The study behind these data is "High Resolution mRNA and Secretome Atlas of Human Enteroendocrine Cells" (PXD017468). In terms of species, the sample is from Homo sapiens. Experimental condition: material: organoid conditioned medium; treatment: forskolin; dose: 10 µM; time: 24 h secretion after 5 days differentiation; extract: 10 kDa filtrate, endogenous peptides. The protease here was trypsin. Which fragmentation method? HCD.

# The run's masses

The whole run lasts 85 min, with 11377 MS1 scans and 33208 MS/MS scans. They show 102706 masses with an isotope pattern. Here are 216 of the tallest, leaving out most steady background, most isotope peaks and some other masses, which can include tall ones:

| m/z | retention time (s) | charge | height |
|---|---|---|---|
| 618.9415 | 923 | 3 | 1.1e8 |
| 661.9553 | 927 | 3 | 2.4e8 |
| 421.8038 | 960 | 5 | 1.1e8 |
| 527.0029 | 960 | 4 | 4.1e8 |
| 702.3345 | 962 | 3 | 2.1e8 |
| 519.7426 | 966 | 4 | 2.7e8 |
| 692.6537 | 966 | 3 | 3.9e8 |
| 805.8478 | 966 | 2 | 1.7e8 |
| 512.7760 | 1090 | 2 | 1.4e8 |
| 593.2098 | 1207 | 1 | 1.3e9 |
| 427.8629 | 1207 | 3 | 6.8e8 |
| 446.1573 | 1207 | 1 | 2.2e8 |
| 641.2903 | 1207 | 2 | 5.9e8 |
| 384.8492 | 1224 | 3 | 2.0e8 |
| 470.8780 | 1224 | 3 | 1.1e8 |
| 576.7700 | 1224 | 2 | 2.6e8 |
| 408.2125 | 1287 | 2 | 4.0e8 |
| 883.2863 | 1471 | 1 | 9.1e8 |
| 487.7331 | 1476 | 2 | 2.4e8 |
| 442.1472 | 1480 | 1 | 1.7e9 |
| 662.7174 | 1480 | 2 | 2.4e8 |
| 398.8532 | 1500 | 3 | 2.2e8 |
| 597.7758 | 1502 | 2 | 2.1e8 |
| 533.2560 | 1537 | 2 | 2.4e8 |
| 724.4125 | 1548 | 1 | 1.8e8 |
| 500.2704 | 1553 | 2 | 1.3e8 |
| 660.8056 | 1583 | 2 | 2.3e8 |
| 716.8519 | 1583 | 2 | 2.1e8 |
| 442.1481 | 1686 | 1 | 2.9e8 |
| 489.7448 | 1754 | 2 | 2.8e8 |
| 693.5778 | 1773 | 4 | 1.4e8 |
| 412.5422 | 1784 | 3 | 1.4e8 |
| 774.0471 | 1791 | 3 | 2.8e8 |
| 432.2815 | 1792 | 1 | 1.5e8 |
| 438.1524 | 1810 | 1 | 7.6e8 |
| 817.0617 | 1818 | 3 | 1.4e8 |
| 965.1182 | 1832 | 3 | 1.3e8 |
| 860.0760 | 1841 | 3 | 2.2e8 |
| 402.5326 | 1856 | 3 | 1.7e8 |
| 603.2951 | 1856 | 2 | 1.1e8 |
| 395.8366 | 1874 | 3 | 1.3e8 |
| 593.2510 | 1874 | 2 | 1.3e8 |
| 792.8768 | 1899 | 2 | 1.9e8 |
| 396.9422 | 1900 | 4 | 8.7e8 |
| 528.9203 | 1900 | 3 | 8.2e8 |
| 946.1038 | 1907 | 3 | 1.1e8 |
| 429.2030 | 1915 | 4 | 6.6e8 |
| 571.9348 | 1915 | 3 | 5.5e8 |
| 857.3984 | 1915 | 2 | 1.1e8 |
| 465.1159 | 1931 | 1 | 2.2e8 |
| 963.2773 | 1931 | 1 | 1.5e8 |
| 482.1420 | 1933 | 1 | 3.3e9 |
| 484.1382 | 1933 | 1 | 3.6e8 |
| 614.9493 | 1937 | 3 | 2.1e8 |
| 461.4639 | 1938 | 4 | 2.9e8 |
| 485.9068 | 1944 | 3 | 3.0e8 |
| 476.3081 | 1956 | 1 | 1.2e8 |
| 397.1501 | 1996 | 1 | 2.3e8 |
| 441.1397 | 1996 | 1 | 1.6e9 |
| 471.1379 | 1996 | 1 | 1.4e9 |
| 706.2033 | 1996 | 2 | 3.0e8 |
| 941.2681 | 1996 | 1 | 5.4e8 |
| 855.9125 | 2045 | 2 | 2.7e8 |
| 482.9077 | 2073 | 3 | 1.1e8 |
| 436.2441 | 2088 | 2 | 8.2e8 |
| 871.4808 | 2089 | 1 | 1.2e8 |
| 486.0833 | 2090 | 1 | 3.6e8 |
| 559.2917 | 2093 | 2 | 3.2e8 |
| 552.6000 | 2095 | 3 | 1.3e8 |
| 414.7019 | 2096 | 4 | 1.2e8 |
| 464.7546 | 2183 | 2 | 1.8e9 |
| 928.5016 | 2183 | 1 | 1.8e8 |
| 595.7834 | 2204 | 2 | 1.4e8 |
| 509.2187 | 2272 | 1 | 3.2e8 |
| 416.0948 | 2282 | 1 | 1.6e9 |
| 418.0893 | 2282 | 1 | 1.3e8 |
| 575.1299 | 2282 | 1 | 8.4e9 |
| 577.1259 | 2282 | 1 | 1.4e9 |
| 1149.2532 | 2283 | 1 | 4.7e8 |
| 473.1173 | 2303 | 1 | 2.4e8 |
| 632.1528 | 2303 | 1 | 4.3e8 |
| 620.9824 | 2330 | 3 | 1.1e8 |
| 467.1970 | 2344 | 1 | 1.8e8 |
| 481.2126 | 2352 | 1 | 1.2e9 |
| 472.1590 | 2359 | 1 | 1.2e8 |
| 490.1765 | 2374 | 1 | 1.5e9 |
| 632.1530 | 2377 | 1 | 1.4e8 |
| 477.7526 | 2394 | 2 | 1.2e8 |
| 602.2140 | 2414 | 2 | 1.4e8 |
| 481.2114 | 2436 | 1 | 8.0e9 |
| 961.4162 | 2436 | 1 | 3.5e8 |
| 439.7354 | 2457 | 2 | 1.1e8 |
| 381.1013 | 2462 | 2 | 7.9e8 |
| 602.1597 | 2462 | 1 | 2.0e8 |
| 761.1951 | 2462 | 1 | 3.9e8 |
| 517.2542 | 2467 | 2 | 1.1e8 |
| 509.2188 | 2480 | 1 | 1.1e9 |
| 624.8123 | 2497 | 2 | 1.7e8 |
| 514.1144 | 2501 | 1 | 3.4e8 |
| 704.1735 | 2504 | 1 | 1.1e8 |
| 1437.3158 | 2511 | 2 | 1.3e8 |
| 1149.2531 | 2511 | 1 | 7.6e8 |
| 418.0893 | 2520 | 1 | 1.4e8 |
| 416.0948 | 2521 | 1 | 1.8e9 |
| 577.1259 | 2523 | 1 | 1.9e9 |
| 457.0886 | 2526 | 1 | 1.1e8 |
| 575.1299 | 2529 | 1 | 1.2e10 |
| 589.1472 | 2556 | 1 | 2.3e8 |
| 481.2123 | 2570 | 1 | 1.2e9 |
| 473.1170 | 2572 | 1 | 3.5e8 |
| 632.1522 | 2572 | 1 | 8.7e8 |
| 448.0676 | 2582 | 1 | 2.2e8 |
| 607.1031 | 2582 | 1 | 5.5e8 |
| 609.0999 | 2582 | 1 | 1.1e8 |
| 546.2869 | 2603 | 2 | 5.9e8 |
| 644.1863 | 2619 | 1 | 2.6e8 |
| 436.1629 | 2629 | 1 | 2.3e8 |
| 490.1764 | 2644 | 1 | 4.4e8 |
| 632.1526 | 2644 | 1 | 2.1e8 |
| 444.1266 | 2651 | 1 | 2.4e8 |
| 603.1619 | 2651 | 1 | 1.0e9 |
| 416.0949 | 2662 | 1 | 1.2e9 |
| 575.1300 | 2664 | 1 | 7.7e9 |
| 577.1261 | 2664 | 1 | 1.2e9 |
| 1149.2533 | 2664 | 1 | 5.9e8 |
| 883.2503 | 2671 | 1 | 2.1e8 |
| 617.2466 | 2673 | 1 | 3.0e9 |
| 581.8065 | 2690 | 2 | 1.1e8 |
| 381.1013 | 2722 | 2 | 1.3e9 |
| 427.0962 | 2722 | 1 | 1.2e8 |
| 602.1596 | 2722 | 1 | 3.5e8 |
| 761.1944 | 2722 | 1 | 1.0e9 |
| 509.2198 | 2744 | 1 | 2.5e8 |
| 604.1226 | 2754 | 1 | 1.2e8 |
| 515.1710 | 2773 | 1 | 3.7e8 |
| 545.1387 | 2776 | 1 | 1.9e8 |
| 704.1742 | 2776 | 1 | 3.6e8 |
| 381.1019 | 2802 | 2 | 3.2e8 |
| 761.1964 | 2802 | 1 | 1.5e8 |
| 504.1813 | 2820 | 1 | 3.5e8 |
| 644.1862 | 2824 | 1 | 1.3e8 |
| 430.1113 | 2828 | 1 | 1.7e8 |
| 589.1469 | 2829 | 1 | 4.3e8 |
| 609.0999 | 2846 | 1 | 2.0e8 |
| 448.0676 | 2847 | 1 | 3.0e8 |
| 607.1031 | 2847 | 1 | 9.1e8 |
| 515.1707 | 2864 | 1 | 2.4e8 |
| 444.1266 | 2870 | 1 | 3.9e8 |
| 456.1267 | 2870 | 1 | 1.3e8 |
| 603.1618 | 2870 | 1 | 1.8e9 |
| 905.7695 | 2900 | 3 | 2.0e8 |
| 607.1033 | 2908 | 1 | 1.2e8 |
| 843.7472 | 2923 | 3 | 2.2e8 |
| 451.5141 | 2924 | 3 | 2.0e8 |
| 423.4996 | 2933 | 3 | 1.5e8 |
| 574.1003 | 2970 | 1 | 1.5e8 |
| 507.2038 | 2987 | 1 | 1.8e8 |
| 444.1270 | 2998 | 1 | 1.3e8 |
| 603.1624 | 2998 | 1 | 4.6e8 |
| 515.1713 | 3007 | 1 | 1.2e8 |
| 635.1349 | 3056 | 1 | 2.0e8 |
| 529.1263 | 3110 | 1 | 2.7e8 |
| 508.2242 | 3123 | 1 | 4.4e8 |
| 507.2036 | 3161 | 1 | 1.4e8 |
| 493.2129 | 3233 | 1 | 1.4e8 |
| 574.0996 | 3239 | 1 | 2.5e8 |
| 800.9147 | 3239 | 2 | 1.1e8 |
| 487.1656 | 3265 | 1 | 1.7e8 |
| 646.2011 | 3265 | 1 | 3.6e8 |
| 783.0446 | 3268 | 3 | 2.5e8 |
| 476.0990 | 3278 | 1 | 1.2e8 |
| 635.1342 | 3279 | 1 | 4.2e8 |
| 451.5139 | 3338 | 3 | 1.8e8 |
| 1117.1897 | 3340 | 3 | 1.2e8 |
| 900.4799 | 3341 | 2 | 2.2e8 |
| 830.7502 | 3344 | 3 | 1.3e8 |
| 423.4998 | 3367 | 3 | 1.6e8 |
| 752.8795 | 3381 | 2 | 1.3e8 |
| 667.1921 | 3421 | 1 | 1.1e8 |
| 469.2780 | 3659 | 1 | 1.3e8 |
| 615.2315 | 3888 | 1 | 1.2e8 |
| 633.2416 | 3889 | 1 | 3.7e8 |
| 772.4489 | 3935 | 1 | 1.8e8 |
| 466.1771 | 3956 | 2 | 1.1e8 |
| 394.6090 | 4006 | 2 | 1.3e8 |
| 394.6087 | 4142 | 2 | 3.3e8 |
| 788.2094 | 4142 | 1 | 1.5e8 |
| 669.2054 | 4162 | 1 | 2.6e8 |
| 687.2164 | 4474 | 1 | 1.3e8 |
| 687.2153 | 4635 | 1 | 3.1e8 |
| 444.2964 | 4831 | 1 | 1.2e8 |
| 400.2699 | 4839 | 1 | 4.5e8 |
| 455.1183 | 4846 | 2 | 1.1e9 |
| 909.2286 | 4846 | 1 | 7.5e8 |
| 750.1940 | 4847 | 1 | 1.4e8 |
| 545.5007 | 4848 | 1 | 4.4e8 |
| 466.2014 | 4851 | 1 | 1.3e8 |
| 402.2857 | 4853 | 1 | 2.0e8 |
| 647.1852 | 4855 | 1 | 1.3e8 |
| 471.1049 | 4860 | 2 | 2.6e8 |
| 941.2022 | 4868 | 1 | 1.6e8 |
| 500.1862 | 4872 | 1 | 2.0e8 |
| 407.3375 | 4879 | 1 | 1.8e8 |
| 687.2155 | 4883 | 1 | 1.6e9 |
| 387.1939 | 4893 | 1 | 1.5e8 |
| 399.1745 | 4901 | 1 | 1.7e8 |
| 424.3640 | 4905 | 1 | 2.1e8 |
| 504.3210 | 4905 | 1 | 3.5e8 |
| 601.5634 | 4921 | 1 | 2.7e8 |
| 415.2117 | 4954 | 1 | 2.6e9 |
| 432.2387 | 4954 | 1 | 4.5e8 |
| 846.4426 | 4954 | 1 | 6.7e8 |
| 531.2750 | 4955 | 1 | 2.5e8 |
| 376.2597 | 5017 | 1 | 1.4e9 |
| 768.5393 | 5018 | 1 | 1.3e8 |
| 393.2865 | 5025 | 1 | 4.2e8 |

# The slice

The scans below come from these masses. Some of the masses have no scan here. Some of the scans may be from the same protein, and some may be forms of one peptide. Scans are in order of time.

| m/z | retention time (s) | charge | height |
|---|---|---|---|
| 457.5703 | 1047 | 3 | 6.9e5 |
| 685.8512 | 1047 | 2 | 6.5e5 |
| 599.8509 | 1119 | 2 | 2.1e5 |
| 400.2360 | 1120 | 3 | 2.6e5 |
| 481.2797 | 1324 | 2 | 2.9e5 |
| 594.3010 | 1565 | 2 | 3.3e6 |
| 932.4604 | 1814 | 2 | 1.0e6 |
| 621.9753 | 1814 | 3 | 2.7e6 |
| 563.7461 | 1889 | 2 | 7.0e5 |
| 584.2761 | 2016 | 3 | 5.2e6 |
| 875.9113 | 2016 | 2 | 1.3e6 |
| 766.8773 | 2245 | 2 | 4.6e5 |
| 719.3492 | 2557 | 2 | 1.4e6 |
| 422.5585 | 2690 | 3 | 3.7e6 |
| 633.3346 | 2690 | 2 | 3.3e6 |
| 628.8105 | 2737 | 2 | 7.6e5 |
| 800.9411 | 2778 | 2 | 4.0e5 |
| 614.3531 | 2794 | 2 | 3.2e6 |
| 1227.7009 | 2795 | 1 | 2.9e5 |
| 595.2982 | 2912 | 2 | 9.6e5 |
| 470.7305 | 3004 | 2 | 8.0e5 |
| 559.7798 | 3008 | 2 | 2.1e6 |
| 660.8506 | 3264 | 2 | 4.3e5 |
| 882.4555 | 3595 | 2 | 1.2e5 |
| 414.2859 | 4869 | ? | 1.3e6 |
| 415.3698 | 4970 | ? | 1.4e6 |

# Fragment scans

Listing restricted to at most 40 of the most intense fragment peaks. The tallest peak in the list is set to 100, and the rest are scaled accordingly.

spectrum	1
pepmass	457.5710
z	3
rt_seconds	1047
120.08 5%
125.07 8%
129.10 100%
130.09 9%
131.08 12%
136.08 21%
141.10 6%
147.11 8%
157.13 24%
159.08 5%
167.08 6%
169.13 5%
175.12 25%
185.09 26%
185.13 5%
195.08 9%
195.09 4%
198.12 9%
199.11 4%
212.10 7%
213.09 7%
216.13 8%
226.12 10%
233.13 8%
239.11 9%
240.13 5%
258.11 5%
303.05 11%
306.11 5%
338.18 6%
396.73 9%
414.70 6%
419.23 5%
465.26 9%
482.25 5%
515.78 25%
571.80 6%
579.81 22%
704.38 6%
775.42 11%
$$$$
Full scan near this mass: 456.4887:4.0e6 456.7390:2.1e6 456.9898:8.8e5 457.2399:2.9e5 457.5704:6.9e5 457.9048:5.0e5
Peak identities: 175.12 (y1), 338.18 (y2), 396.73 (y6^2), 465.26 (y7^2), 515.78 (y8^2), 579.81 (y9^2), 419.23 (y10^3), 213.09 (b2), 704.38 (y5-NH3), 775.42 (y6-NH3), 195.08 (b2-H2O), 185.09 (a2), 136.08 (immonium Y)
Leading candidate: DPQTHANRIYR, 99%
From: Heat shock protein HSP 90-alpha (HSP90AA1, P07900)

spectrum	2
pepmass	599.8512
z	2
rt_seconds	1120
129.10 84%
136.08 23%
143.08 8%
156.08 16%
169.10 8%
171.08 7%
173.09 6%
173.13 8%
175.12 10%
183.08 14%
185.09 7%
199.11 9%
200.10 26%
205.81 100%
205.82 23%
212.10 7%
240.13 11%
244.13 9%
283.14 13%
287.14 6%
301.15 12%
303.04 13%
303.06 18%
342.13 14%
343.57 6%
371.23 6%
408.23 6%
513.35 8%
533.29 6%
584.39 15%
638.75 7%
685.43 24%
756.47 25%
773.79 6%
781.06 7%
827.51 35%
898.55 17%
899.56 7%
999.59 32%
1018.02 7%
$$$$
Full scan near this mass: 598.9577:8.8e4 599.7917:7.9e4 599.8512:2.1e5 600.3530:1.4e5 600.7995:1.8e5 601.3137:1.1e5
Peak identities: 513.35 (y4), 584.39 (y5), 685.43 (y6), 756.47 (y7), 827.51 (y8), 898.55 (y9), 999.59 (y10), 200.10 (b2), 301.15 (b3), 129.10 (y1-H2O), 183.08 (b2-NH3), 283.14 (b3-H2O), 244.13 (TAA internal)
Leading candidate: AQTAAATAPRIK, 99%
From: Succinate dehydrogenase [ubiquinone] iron-sulfur subunit, mitochondrial (SDHB, P21912)

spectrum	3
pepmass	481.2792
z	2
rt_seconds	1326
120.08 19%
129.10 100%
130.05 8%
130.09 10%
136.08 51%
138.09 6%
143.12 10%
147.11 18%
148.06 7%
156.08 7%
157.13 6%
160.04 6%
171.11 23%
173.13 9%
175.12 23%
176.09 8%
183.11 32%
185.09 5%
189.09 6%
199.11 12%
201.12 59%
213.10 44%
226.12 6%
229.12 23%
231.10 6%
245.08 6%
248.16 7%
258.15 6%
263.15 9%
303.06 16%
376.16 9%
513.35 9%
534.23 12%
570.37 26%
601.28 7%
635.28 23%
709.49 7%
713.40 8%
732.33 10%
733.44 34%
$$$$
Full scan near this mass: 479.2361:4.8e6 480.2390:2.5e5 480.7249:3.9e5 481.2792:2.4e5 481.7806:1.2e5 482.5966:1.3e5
Peak identities: 175.12 (y1), 513.35 (y4), 570.37 (y5), 733.44 (y6), 229.12 (b2), 201.12 (a2), 136.08 (immonium Y)
Leading candidate: EVYGPIKR, 85%
From: U1 small nuclear ribonucleoprotein 70 kDa (SNRNP70, P08621)

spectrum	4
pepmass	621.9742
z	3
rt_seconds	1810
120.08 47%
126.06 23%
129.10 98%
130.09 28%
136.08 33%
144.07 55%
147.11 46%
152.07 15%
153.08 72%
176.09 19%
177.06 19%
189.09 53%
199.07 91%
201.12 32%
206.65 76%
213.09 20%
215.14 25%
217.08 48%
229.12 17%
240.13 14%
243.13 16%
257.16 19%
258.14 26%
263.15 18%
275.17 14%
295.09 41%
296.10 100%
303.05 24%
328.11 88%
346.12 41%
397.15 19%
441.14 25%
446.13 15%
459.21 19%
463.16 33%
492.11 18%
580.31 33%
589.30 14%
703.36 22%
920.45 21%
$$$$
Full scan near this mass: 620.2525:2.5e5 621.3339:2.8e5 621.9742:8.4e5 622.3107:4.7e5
Peak identities: 147.11 (y1), 275.17 (y2), 580.31 (y5), 920.45 (y9), 589.30 (y11^2), 703.36 (y13^2), 217.08 (b2), 346.12 (b3), 459.21 (b4), 129.10 (y1-H2O), 130.09 (y1-NH3), 257.16 (y2-H2O), 258.14 (y2-NH3), 199.07 (b2-H2O), 328.11 (b3-H2O), 189.09 (a2), 201.12 (VE-CO internal), 215.14 (EL-CO internal), 229.12 (VE internal), 243.13 (EL internal), 120.08 (immonium F)
Leading candidate: DTELVETRPAGDGTFQK, 99%
From: HLA class I histocompatibility antigen, A alpha chain (HLA-A, P04439) (or a close relative)

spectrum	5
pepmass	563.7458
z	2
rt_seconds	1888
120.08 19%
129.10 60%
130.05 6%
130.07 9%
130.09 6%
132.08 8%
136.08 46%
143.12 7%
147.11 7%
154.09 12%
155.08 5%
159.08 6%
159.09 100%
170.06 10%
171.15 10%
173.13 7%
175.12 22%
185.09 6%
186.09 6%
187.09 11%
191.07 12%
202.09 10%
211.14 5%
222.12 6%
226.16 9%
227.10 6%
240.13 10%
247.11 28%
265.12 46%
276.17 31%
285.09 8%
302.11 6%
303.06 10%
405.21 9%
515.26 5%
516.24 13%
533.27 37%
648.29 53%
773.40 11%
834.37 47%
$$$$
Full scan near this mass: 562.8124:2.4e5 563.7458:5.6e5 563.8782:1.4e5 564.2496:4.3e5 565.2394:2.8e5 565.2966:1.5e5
Peak identities: 175.12 (y1), 276.17 (y2), 405.21 (y3), 533.27 (y4), 648.29 (y5), 834.37 (y6), 515.26 (y4-H2O), 516.24 (y4-NH3), 265.12 (a2), 302.11 (WD internal), 136.08 (immonium Y), 159.09 (immonium W)
Leading candidate: EYWDQETR, 99%
From: HLA class I histocompatibility antigen, A alpha chain (HLA-A, P04439)

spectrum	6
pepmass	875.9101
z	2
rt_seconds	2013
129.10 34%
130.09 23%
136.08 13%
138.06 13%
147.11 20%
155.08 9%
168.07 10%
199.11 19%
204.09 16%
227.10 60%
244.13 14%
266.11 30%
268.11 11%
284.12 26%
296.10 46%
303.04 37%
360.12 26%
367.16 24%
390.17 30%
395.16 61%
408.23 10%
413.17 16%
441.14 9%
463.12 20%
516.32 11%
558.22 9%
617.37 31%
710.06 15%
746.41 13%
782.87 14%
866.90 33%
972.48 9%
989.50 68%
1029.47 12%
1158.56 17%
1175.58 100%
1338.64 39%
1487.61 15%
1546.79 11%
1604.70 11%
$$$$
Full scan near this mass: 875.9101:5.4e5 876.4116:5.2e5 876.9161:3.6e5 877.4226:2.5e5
Peak identities: 147.11 (y1), 516.32 (y4), 617.37 (y5), 746.41 (y6), 989.50 (y8), 1175.58 (y9), 1338.64 (y10), 782.87 (y12^2), 284.12 (b3), 413.17 (b4), 1604.70 (b13), 129.10 (y1-H2O), 130.09 (y1-NH3), 972.48 (y8-NH3), 1158.56 (y9-NH3), 266.11 (b3-H2O), 395.16 (b4-H2O), 558.22 (b5-H2O), 1487.61 (b12-H2O), 866.90 (prec-H2O^2), 155.08 (GP internal), 199.11 (PE-CO internal), 227.10 (PE internal), 390.17 (PEY internal), 136.08 (immonium Y)
Leading candidate: EGPEYWDQETRNVK, 99%
From: HLA class I histocompatibility antigen, A alpha chain (HLA-A, P04439)

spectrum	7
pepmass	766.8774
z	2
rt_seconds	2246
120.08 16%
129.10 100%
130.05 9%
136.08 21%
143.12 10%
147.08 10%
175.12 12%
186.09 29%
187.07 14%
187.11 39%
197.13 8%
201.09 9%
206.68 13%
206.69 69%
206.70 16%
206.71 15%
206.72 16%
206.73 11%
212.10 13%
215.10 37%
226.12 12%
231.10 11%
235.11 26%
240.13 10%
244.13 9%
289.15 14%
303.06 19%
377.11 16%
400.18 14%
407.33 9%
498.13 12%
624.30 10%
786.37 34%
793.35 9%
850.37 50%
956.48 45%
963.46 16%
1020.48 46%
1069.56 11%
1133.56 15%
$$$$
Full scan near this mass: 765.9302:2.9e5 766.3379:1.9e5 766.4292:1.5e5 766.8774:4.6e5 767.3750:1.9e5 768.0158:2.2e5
Peak identities: 175.12 (y1), 793.35 (y6), 850.37 (y7), 963.46 (y8), 1020.48 (y9), 1133.56 (y10), 215.10 (b2), 400.18 (b4), 786.37 (y7-CH4SO), 956.48 (y9-CH4SO), 1069.56 (y10-CH4SO), 187.11 (a2), 244.13 (a3)
Leading candidate: DVGQLGLGENVM[Oxidation]ER, 99%
From: Regulator of chromosome condensation (RCC1, P18754)

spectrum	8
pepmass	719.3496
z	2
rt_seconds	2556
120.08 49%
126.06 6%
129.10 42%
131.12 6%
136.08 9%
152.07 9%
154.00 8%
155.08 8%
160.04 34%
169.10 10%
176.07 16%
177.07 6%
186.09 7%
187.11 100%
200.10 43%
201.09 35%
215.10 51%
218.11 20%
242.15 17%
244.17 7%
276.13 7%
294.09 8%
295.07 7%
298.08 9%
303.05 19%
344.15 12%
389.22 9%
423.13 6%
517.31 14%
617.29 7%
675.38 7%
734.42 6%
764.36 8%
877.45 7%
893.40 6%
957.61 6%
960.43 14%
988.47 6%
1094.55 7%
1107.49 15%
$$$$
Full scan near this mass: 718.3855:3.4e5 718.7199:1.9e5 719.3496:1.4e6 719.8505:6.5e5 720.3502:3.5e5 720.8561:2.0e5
Peak identities: 218.11 (y2), 734.42 (y6), 1094.55 (y10), 215.10 (b2), 344.15 (b3), 960.43 (b9), 1107.49 (b10), 200.10 (y2-H2O), 201.09 (y2-NH3), 187.11 (a2), 242.15 (LQ internal), 276.13 (QF internal), 389.22 (QFL internal), 517.31 (KQFL internal), 120.08 (immonium F)
Leading candidate: DVESDSAKQFLQA, 99%
From: Protein disulfide-isomerase (P4HB, P07237)

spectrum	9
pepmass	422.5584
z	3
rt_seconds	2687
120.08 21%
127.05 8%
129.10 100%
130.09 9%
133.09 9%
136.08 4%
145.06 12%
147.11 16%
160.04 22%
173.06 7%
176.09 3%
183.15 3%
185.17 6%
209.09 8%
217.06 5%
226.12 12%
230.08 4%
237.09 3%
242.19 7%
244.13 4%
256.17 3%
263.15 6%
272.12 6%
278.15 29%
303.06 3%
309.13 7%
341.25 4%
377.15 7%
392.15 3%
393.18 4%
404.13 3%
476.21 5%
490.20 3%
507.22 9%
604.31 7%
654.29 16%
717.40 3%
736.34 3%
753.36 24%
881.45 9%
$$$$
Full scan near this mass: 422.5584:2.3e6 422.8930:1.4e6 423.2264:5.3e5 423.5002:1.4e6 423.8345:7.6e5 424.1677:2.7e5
Peak identities: 147.11 (y1), 278.15 (y2), 393.18 (y3), 507.22 (y4), 654.29 (y5), 753.36 (y6), 881.45 (y7), 173.06 (b2), 272.12 (b3), 129.10 (y1-H2O), 130.09 (y1-NH3), 490.20 (y4-NH3), 736.34 (y6-NH3), 145.06 (a2), 244.13 (a3), 230.08 (ND internal), 242.19 (IK internal), 341.25 (VIK internal), 377.15 (FND internal), 476.21 (VFND internal), 120.08 (immonium F)
Leading candidate: DGVIKVFNDMK, 99%
From: Cofilin-1 (CFL1, P23528)

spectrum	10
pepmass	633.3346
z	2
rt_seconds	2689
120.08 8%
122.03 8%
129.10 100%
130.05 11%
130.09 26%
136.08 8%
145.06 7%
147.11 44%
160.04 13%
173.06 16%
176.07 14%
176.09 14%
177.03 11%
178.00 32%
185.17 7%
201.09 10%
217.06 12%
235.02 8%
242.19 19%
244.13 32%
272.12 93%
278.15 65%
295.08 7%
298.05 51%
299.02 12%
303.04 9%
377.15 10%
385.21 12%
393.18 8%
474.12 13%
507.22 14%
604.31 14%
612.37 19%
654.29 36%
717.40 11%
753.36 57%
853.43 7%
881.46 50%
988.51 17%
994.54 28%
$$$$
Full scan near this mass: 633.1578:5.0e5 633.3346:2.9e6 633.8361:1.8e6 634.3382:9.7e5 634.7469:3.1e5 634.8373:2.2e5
Same neutral mass as scan 9, at another charge and at about the same time. Recurring here: scan 9's b3, y1, y2, y3, y4, y5, y6 and y7.
Peak identities: 147.11 (y1), 278.15 (y2), 393.18 (y3), 507.22 (y4), 654.29 (y5), 753.36 (y6), 881.46 (y7), 994.54 (y8), 173.06 (b2), 272.12 (b3), 385.21 (b4), 612.37 (b6), 988.51 (b9), 129.10 (y1-H2O), 130.09 (y1-NH3), 145.06 (a2), 244.13 (a3), 242.19 (IK internal), 377.15 (FND internal), 120.08 (immonium F)
Leading candidate: DGVIKVFNDMK, 99%
From: Cofilin-1 (CFL1, P23528)

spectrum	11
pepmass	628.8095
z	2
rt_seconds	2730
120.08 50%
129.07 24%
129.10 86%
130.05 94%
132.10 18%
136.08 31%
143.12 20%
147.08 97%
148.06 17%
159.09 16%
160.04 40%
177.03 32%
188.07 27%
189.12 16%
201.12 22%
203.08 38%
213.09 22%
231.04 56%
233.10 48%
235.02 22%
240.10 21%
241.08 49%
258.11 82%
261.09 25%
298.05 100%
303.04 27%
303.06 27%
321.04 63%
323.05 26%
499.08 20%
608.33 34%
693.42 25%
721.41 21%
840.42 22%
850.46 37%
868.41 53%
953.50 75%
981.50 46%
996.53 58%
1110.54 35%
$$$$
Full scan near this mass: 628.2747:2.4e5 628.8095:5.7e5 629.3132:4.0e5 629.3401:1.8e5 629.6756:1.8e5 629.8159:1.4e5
Peak identities: 147.08 (y1), 996.53 (y8), 261.09 (b2), 868.41 (b7), 981.50 (b8), 1110.54 (b9), 129.07 (y1-H2O), 130.05 (y1-NH3), 258.11 (y2-H2O), 233.10 (a2), 840.42 (a7), 953.50 (a8), 608.33 (PRAPW internal), 721.41 (PRAPWI internal), 159.09 (immonium W)
Leading candidate: MEPRAPWIEQ, 75%
From: HLA class I histocompatibility antigen, A alpha chain (HLA-A, P04439), if the peptide is right

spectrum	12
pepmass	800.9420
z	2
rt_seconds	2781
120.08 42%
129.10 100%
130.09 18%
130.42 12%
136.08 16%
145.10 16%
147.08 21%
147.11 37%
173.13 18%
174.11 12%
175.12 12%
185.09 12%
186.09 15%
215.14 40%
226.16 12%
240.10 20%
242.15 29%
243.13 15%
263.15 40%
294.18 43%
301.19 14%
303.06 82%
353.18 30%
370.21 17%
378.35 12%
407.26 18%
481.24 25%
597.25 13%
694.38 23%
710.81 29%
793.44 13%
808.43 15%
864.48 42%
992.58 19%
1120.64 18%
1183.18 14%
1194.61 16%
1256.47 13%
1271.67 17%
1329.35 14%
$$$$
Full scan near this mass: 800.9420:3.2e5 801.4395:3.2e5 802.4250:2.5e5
Peak identities: 147.11 (y1), 294.18 (y2), 407.26 (y3), 694.38 (y6), 793.44 (y7), 864.48 (y8), 992.58 (y9), 1120.64 (y10), 240.10 (b2), 353.18 (b3), 481.24 (b4), 808.43 (b7), 1194.61 (b11), 129.10 (y1-H2O), 130.09 (y1-NH3), 242.15 (AVA internal), 370.21 (QLQ internal), 120.08 (immonium F)
Leading candidate: [Gln->pyro-Glu]-QQLQQKAVASEIFK, 99%
From: Unconventional myosin-Ic (MYO1C, O00159)

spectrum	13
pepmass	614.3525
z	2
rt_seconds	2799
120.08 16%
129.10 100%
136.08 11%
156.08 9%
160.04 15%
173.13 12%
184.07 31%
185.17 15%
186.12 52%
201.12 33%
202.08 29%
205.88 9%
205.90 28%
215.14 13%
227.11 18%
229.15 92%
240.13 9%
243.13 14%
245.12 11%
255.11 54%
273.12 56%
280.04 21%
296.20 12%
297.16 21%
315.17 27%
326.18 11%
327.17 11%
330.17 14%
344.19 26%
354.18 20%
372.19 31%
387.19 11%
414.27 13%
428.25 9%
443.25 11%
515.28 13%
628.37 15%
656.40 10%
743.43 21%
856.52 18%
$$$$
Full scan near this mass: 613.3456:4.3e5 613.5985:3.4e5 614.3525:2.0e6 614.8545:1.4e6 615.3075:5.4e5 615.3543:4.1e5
Peak identities: 229.15 (y2), 414.27 (y4), 656.40 (y6), 743.43 (y7), 856.52 (y8), 202.08 (b3), 273.12 (b4), 372.19 (b5), 184.07 (b3-H2O), 255.11 (b4-H2O), 354.18 (b5-H2O), 245.12 (a4), 344.19 (a5), 297.16 (EGK-H2O internal), 315.17 (EGK internal), 330.17 (SLE internal), 387.19 (SLEG internal), 428.25 (LEGK internal), 443.25 (ISLE internal)
Leading candidate: GGSAVISLEGKPL, 99%
From: Cofilin-1 (CFL1, P23528)

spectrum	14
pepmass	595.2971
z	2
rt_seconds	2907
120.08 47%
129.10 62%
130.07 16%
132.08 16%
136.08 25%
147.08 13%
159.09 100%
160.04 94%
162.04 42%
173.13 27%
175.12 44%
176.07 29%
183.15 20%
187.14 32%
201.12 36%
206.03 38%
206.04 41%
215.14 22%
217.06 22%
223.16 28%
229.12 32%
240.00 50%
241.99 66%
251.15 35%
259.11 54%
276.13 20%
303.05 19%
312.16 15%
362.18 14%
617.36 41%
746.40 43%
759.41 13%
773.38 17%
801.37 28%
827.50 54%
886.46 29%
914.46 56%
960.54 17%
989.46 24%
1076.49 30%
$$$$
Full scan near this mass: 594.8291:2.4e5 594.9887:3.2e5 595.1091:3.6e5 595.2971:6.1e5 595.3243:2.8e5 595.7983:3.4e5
Peak identities: 276.13 (y2), 759.41 (y6), 989.46 (y8), 1076.49 (y9), 201.12 (b2), 801.37 (b7), 914.46 (b8), 173.13 (a2), 773.38 (a7), 886.46 (a8), 159.09 (immonium W)
Leading candidate: LSDDDRVIWA, 99%
From: Neuroendocrine convertase 1 (PCSK1, P29120)

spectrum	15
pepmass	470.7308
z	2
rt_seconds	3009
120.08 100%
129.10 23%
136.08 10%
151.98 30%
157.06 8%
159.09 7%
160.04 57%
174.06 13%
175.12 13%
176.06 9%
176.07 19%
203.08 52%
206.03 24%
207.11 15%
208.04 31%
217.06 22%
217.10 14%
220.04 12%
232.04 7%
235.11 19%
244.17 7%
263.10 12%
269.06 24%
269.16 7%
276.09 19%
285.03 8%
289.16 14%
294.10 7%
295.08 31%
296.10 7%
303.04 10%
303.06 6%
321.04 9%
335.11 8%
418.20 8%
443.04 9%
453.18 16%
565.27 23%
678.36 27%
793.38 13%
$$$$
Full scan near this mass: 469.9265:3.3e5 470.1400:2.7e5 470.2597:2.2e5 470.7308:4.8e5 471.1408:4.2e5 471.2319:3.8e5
Peak identities: 175.12 (y1), 289.16 (y2), 418.20 (y3), 565.27 (y4), 678.36 (y5), 793.38 (y6), 263.10 (b2), 235.11 (a2), 120.08 (immonium F)
Leading candidate: FDLFENR, 99%
From: Heat shock protein HSP 90-alpha (HSP90AA1, P07900)

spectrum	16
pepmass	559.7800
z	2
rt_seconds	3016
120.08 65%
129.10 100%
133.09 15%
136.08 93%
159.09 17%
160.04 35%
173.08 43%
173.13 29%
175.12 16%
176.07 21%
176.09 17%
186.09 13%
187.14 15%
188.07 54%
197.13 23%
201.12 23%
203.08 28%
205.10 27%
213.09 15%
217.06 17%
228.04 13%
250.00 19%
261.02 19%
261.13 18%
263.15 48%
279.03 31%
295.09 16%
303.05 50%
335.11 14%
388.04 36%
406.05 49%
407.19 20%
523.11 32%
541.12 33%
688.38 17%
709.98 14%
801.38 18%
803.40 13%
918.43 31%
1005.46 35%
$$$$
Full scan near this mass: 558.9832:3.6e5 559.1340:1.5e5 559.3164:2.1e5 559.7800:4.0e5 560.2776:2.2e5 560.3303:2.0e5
Relative to scan 14, the neutral mass is about 71.03 Da lighter. The peaks in common include scan 14's b2 and b7. Moved by the same mass: scan 14's y2 to 205.10 (y1 here), y6 to 688.38 (y5 here), y8 to 918.43 (y7 here), y9 to 1005.46 (y8 here).
Peak identities: 205.10 (y1), 688.38 (y5), 803.40 (y6), 918.43 (y7), 1005.46 (y8), 201.12 (b2), 801.38 (b7), 173.13 (a2), 159.09 (immonium W)
Leading candidate: LSDDDRVIW, 99%
From: Neuroendocrine convertase 1 (PCSK1, P29120)

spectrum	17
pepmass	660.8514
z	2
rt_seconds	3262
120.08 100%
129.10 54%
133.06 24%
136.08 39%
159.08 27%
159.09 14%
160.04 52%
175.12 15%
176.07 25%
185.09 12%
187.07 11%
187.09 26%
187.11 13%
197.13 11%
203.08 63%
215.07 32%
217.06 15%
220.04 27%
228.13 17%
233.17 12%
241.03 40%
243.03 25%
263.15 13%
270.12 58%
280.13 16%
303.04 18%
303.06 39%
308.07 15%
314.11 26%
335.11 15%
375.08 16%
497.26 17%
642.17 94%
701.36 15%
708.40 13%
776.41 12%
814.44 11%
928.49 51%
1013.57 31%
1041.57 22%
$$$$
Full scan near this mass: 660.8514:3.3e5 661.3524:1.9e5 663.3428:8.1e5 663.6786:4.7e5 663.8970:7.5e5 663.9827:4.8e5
Peak identities: 133.06 (y1), 280.13 (y2), 159.08 (b2), 701.36 (b7), 814.44 (b8), 928.49 (b9), 1041.57 (b10), 1013.57 (a10), 120.08 (immonium F)
Leading candidate: SALRDSALNLFN, 99%
From: Neuroendocrine convertase 1 (PCSK1, P29120)

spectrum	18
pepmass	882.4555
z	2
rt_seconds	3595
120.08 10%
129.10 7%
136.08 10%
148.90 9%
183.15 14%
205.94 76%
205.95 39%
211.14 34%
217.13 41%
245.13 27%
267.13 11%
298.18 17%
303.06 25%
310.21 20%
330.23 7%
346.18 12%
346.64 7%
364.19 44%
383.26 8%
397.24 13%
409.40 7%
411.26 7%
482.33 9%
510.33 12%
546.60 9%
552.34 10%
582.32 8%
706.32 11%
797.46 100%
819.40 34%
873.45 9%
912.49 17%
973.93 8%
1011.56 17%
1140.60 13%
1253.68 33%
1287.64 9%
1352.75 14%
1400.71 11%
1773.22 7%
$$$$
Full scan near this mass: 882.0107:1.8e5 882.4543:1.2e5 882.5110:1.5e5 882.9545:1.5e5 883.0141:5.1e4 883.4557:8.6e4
Peak identities: 267.13 (y2), 364.19 (y3), 706.32 (b7), 819.40 (b8), 1287.64 (b13), 346.18 (y3-H2O), 873.45 (prec-H2O^2), 120.08 (immonium F)
Leading candidate: DGIEPGHIPGTVNIPFT, 85%
From: Isoform 2 of 3-mercaptopyruvate sulfurtransferase (MPST, P25325-2) (or a close relative)

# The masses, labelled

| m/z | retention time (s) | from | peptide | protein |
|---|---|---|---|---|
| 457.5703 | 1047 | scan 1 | DPQTHANRIYR | HSP90AA1 |
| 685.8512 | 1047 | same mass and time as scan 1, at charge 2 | DPQTHANRIYR | HSP90AA1 |
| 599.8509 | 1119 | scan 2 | AQTAAATAPRIK | SDHB |
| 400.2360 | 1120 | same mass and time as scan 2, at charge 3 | AQTAAATAPRIK | SDHB |
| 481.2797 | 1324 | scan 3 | EVYGPIKR | SNRNP70 |
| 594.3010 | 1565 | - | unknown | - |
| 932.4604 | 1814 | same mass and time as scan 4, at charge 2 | DTELVETRPAGDGTFQK | HLA-A (or a close relative) |
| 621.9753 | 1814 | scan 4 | DTELVETRPAGDGTFQK | HLA-A (or a close relative) |
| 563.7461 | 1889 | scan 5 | EYWDQETR | HLA-A |
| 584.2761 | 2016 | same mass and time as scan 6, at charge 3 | EGPEYWDQETRNVK | HLA-A |
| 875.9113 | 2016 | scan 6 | EGPEYWDQETRNVK | HLA-A |
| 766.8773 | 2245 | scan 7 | DVGQLGLGENVM[Oxidation]ER | RCC1 |
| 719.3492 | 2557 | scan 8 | DVESDSAKQFLQA | P4HB |
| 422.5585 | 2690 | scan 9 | DGVIKVFNDMK | CFL1 |
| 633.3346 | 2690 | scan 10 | DGVIKVFNDMK | CFL1 |
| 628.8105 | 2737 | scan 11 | MEPRAPWIEQ (uncertain) | HLA-A, if the peptide is right |
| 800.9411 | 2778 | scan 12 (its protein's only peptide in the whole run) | [Gln->pyro-Glu]-QQLQQKAVASEIFK | MYO1C (rests on one peptide) |
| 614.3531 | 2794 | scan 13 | GGSAVISLEGKPL | CFL1 |
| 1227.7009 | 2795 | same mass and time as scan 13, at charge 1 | GGSAVISLEGKPL | CFL1 |
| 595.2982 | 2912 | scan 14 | LSDDDRVIWA | PCSK1 |
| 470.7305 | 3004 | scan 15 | FDLFENR | HSP90AA1 |
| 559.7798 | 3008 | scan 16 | LSDDDRVIW | PCSK1 |
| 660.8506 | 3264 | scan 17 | SALRDSALNLFN | PCSK1 |
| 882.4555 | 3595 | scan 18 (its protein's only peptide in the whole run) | DGIEPGHIPGTVNIPFT | MPST (or a close relative) (rests on one peptide) |
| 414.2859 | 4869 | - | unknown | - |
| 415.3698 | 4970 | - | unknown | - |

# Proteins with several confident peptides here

- Scans 1 and 15: 2 peptides of Heat shock protein HSP 90-alpha (HSP90AA1, P07900). These scans cover residues 349-355 and 680-690 of its 732 residues.
- Scans 4, 5 and 6: 3 peptides of HLA class I histocompatibility antigen, A alpha chain (HLA-A, P04439). These scans cover residues 79-92 and 251-267 of its 365 residues. 1 of the peptides could also come from a close relative. Scan 11 may belong here too.
- Scans 9, 10 and 13: 2 peptides of Cofilin-1 (CFL1, P23528). These scans cover residues 9-19 and 154-166 of its 166 residues.
- Scans 14, 16 and 17: 3 peptides of Neuroendocrine convertase 1 (PCSK1, P29120). These scans cover residues 90-99 and 111-122 of its 753 residues.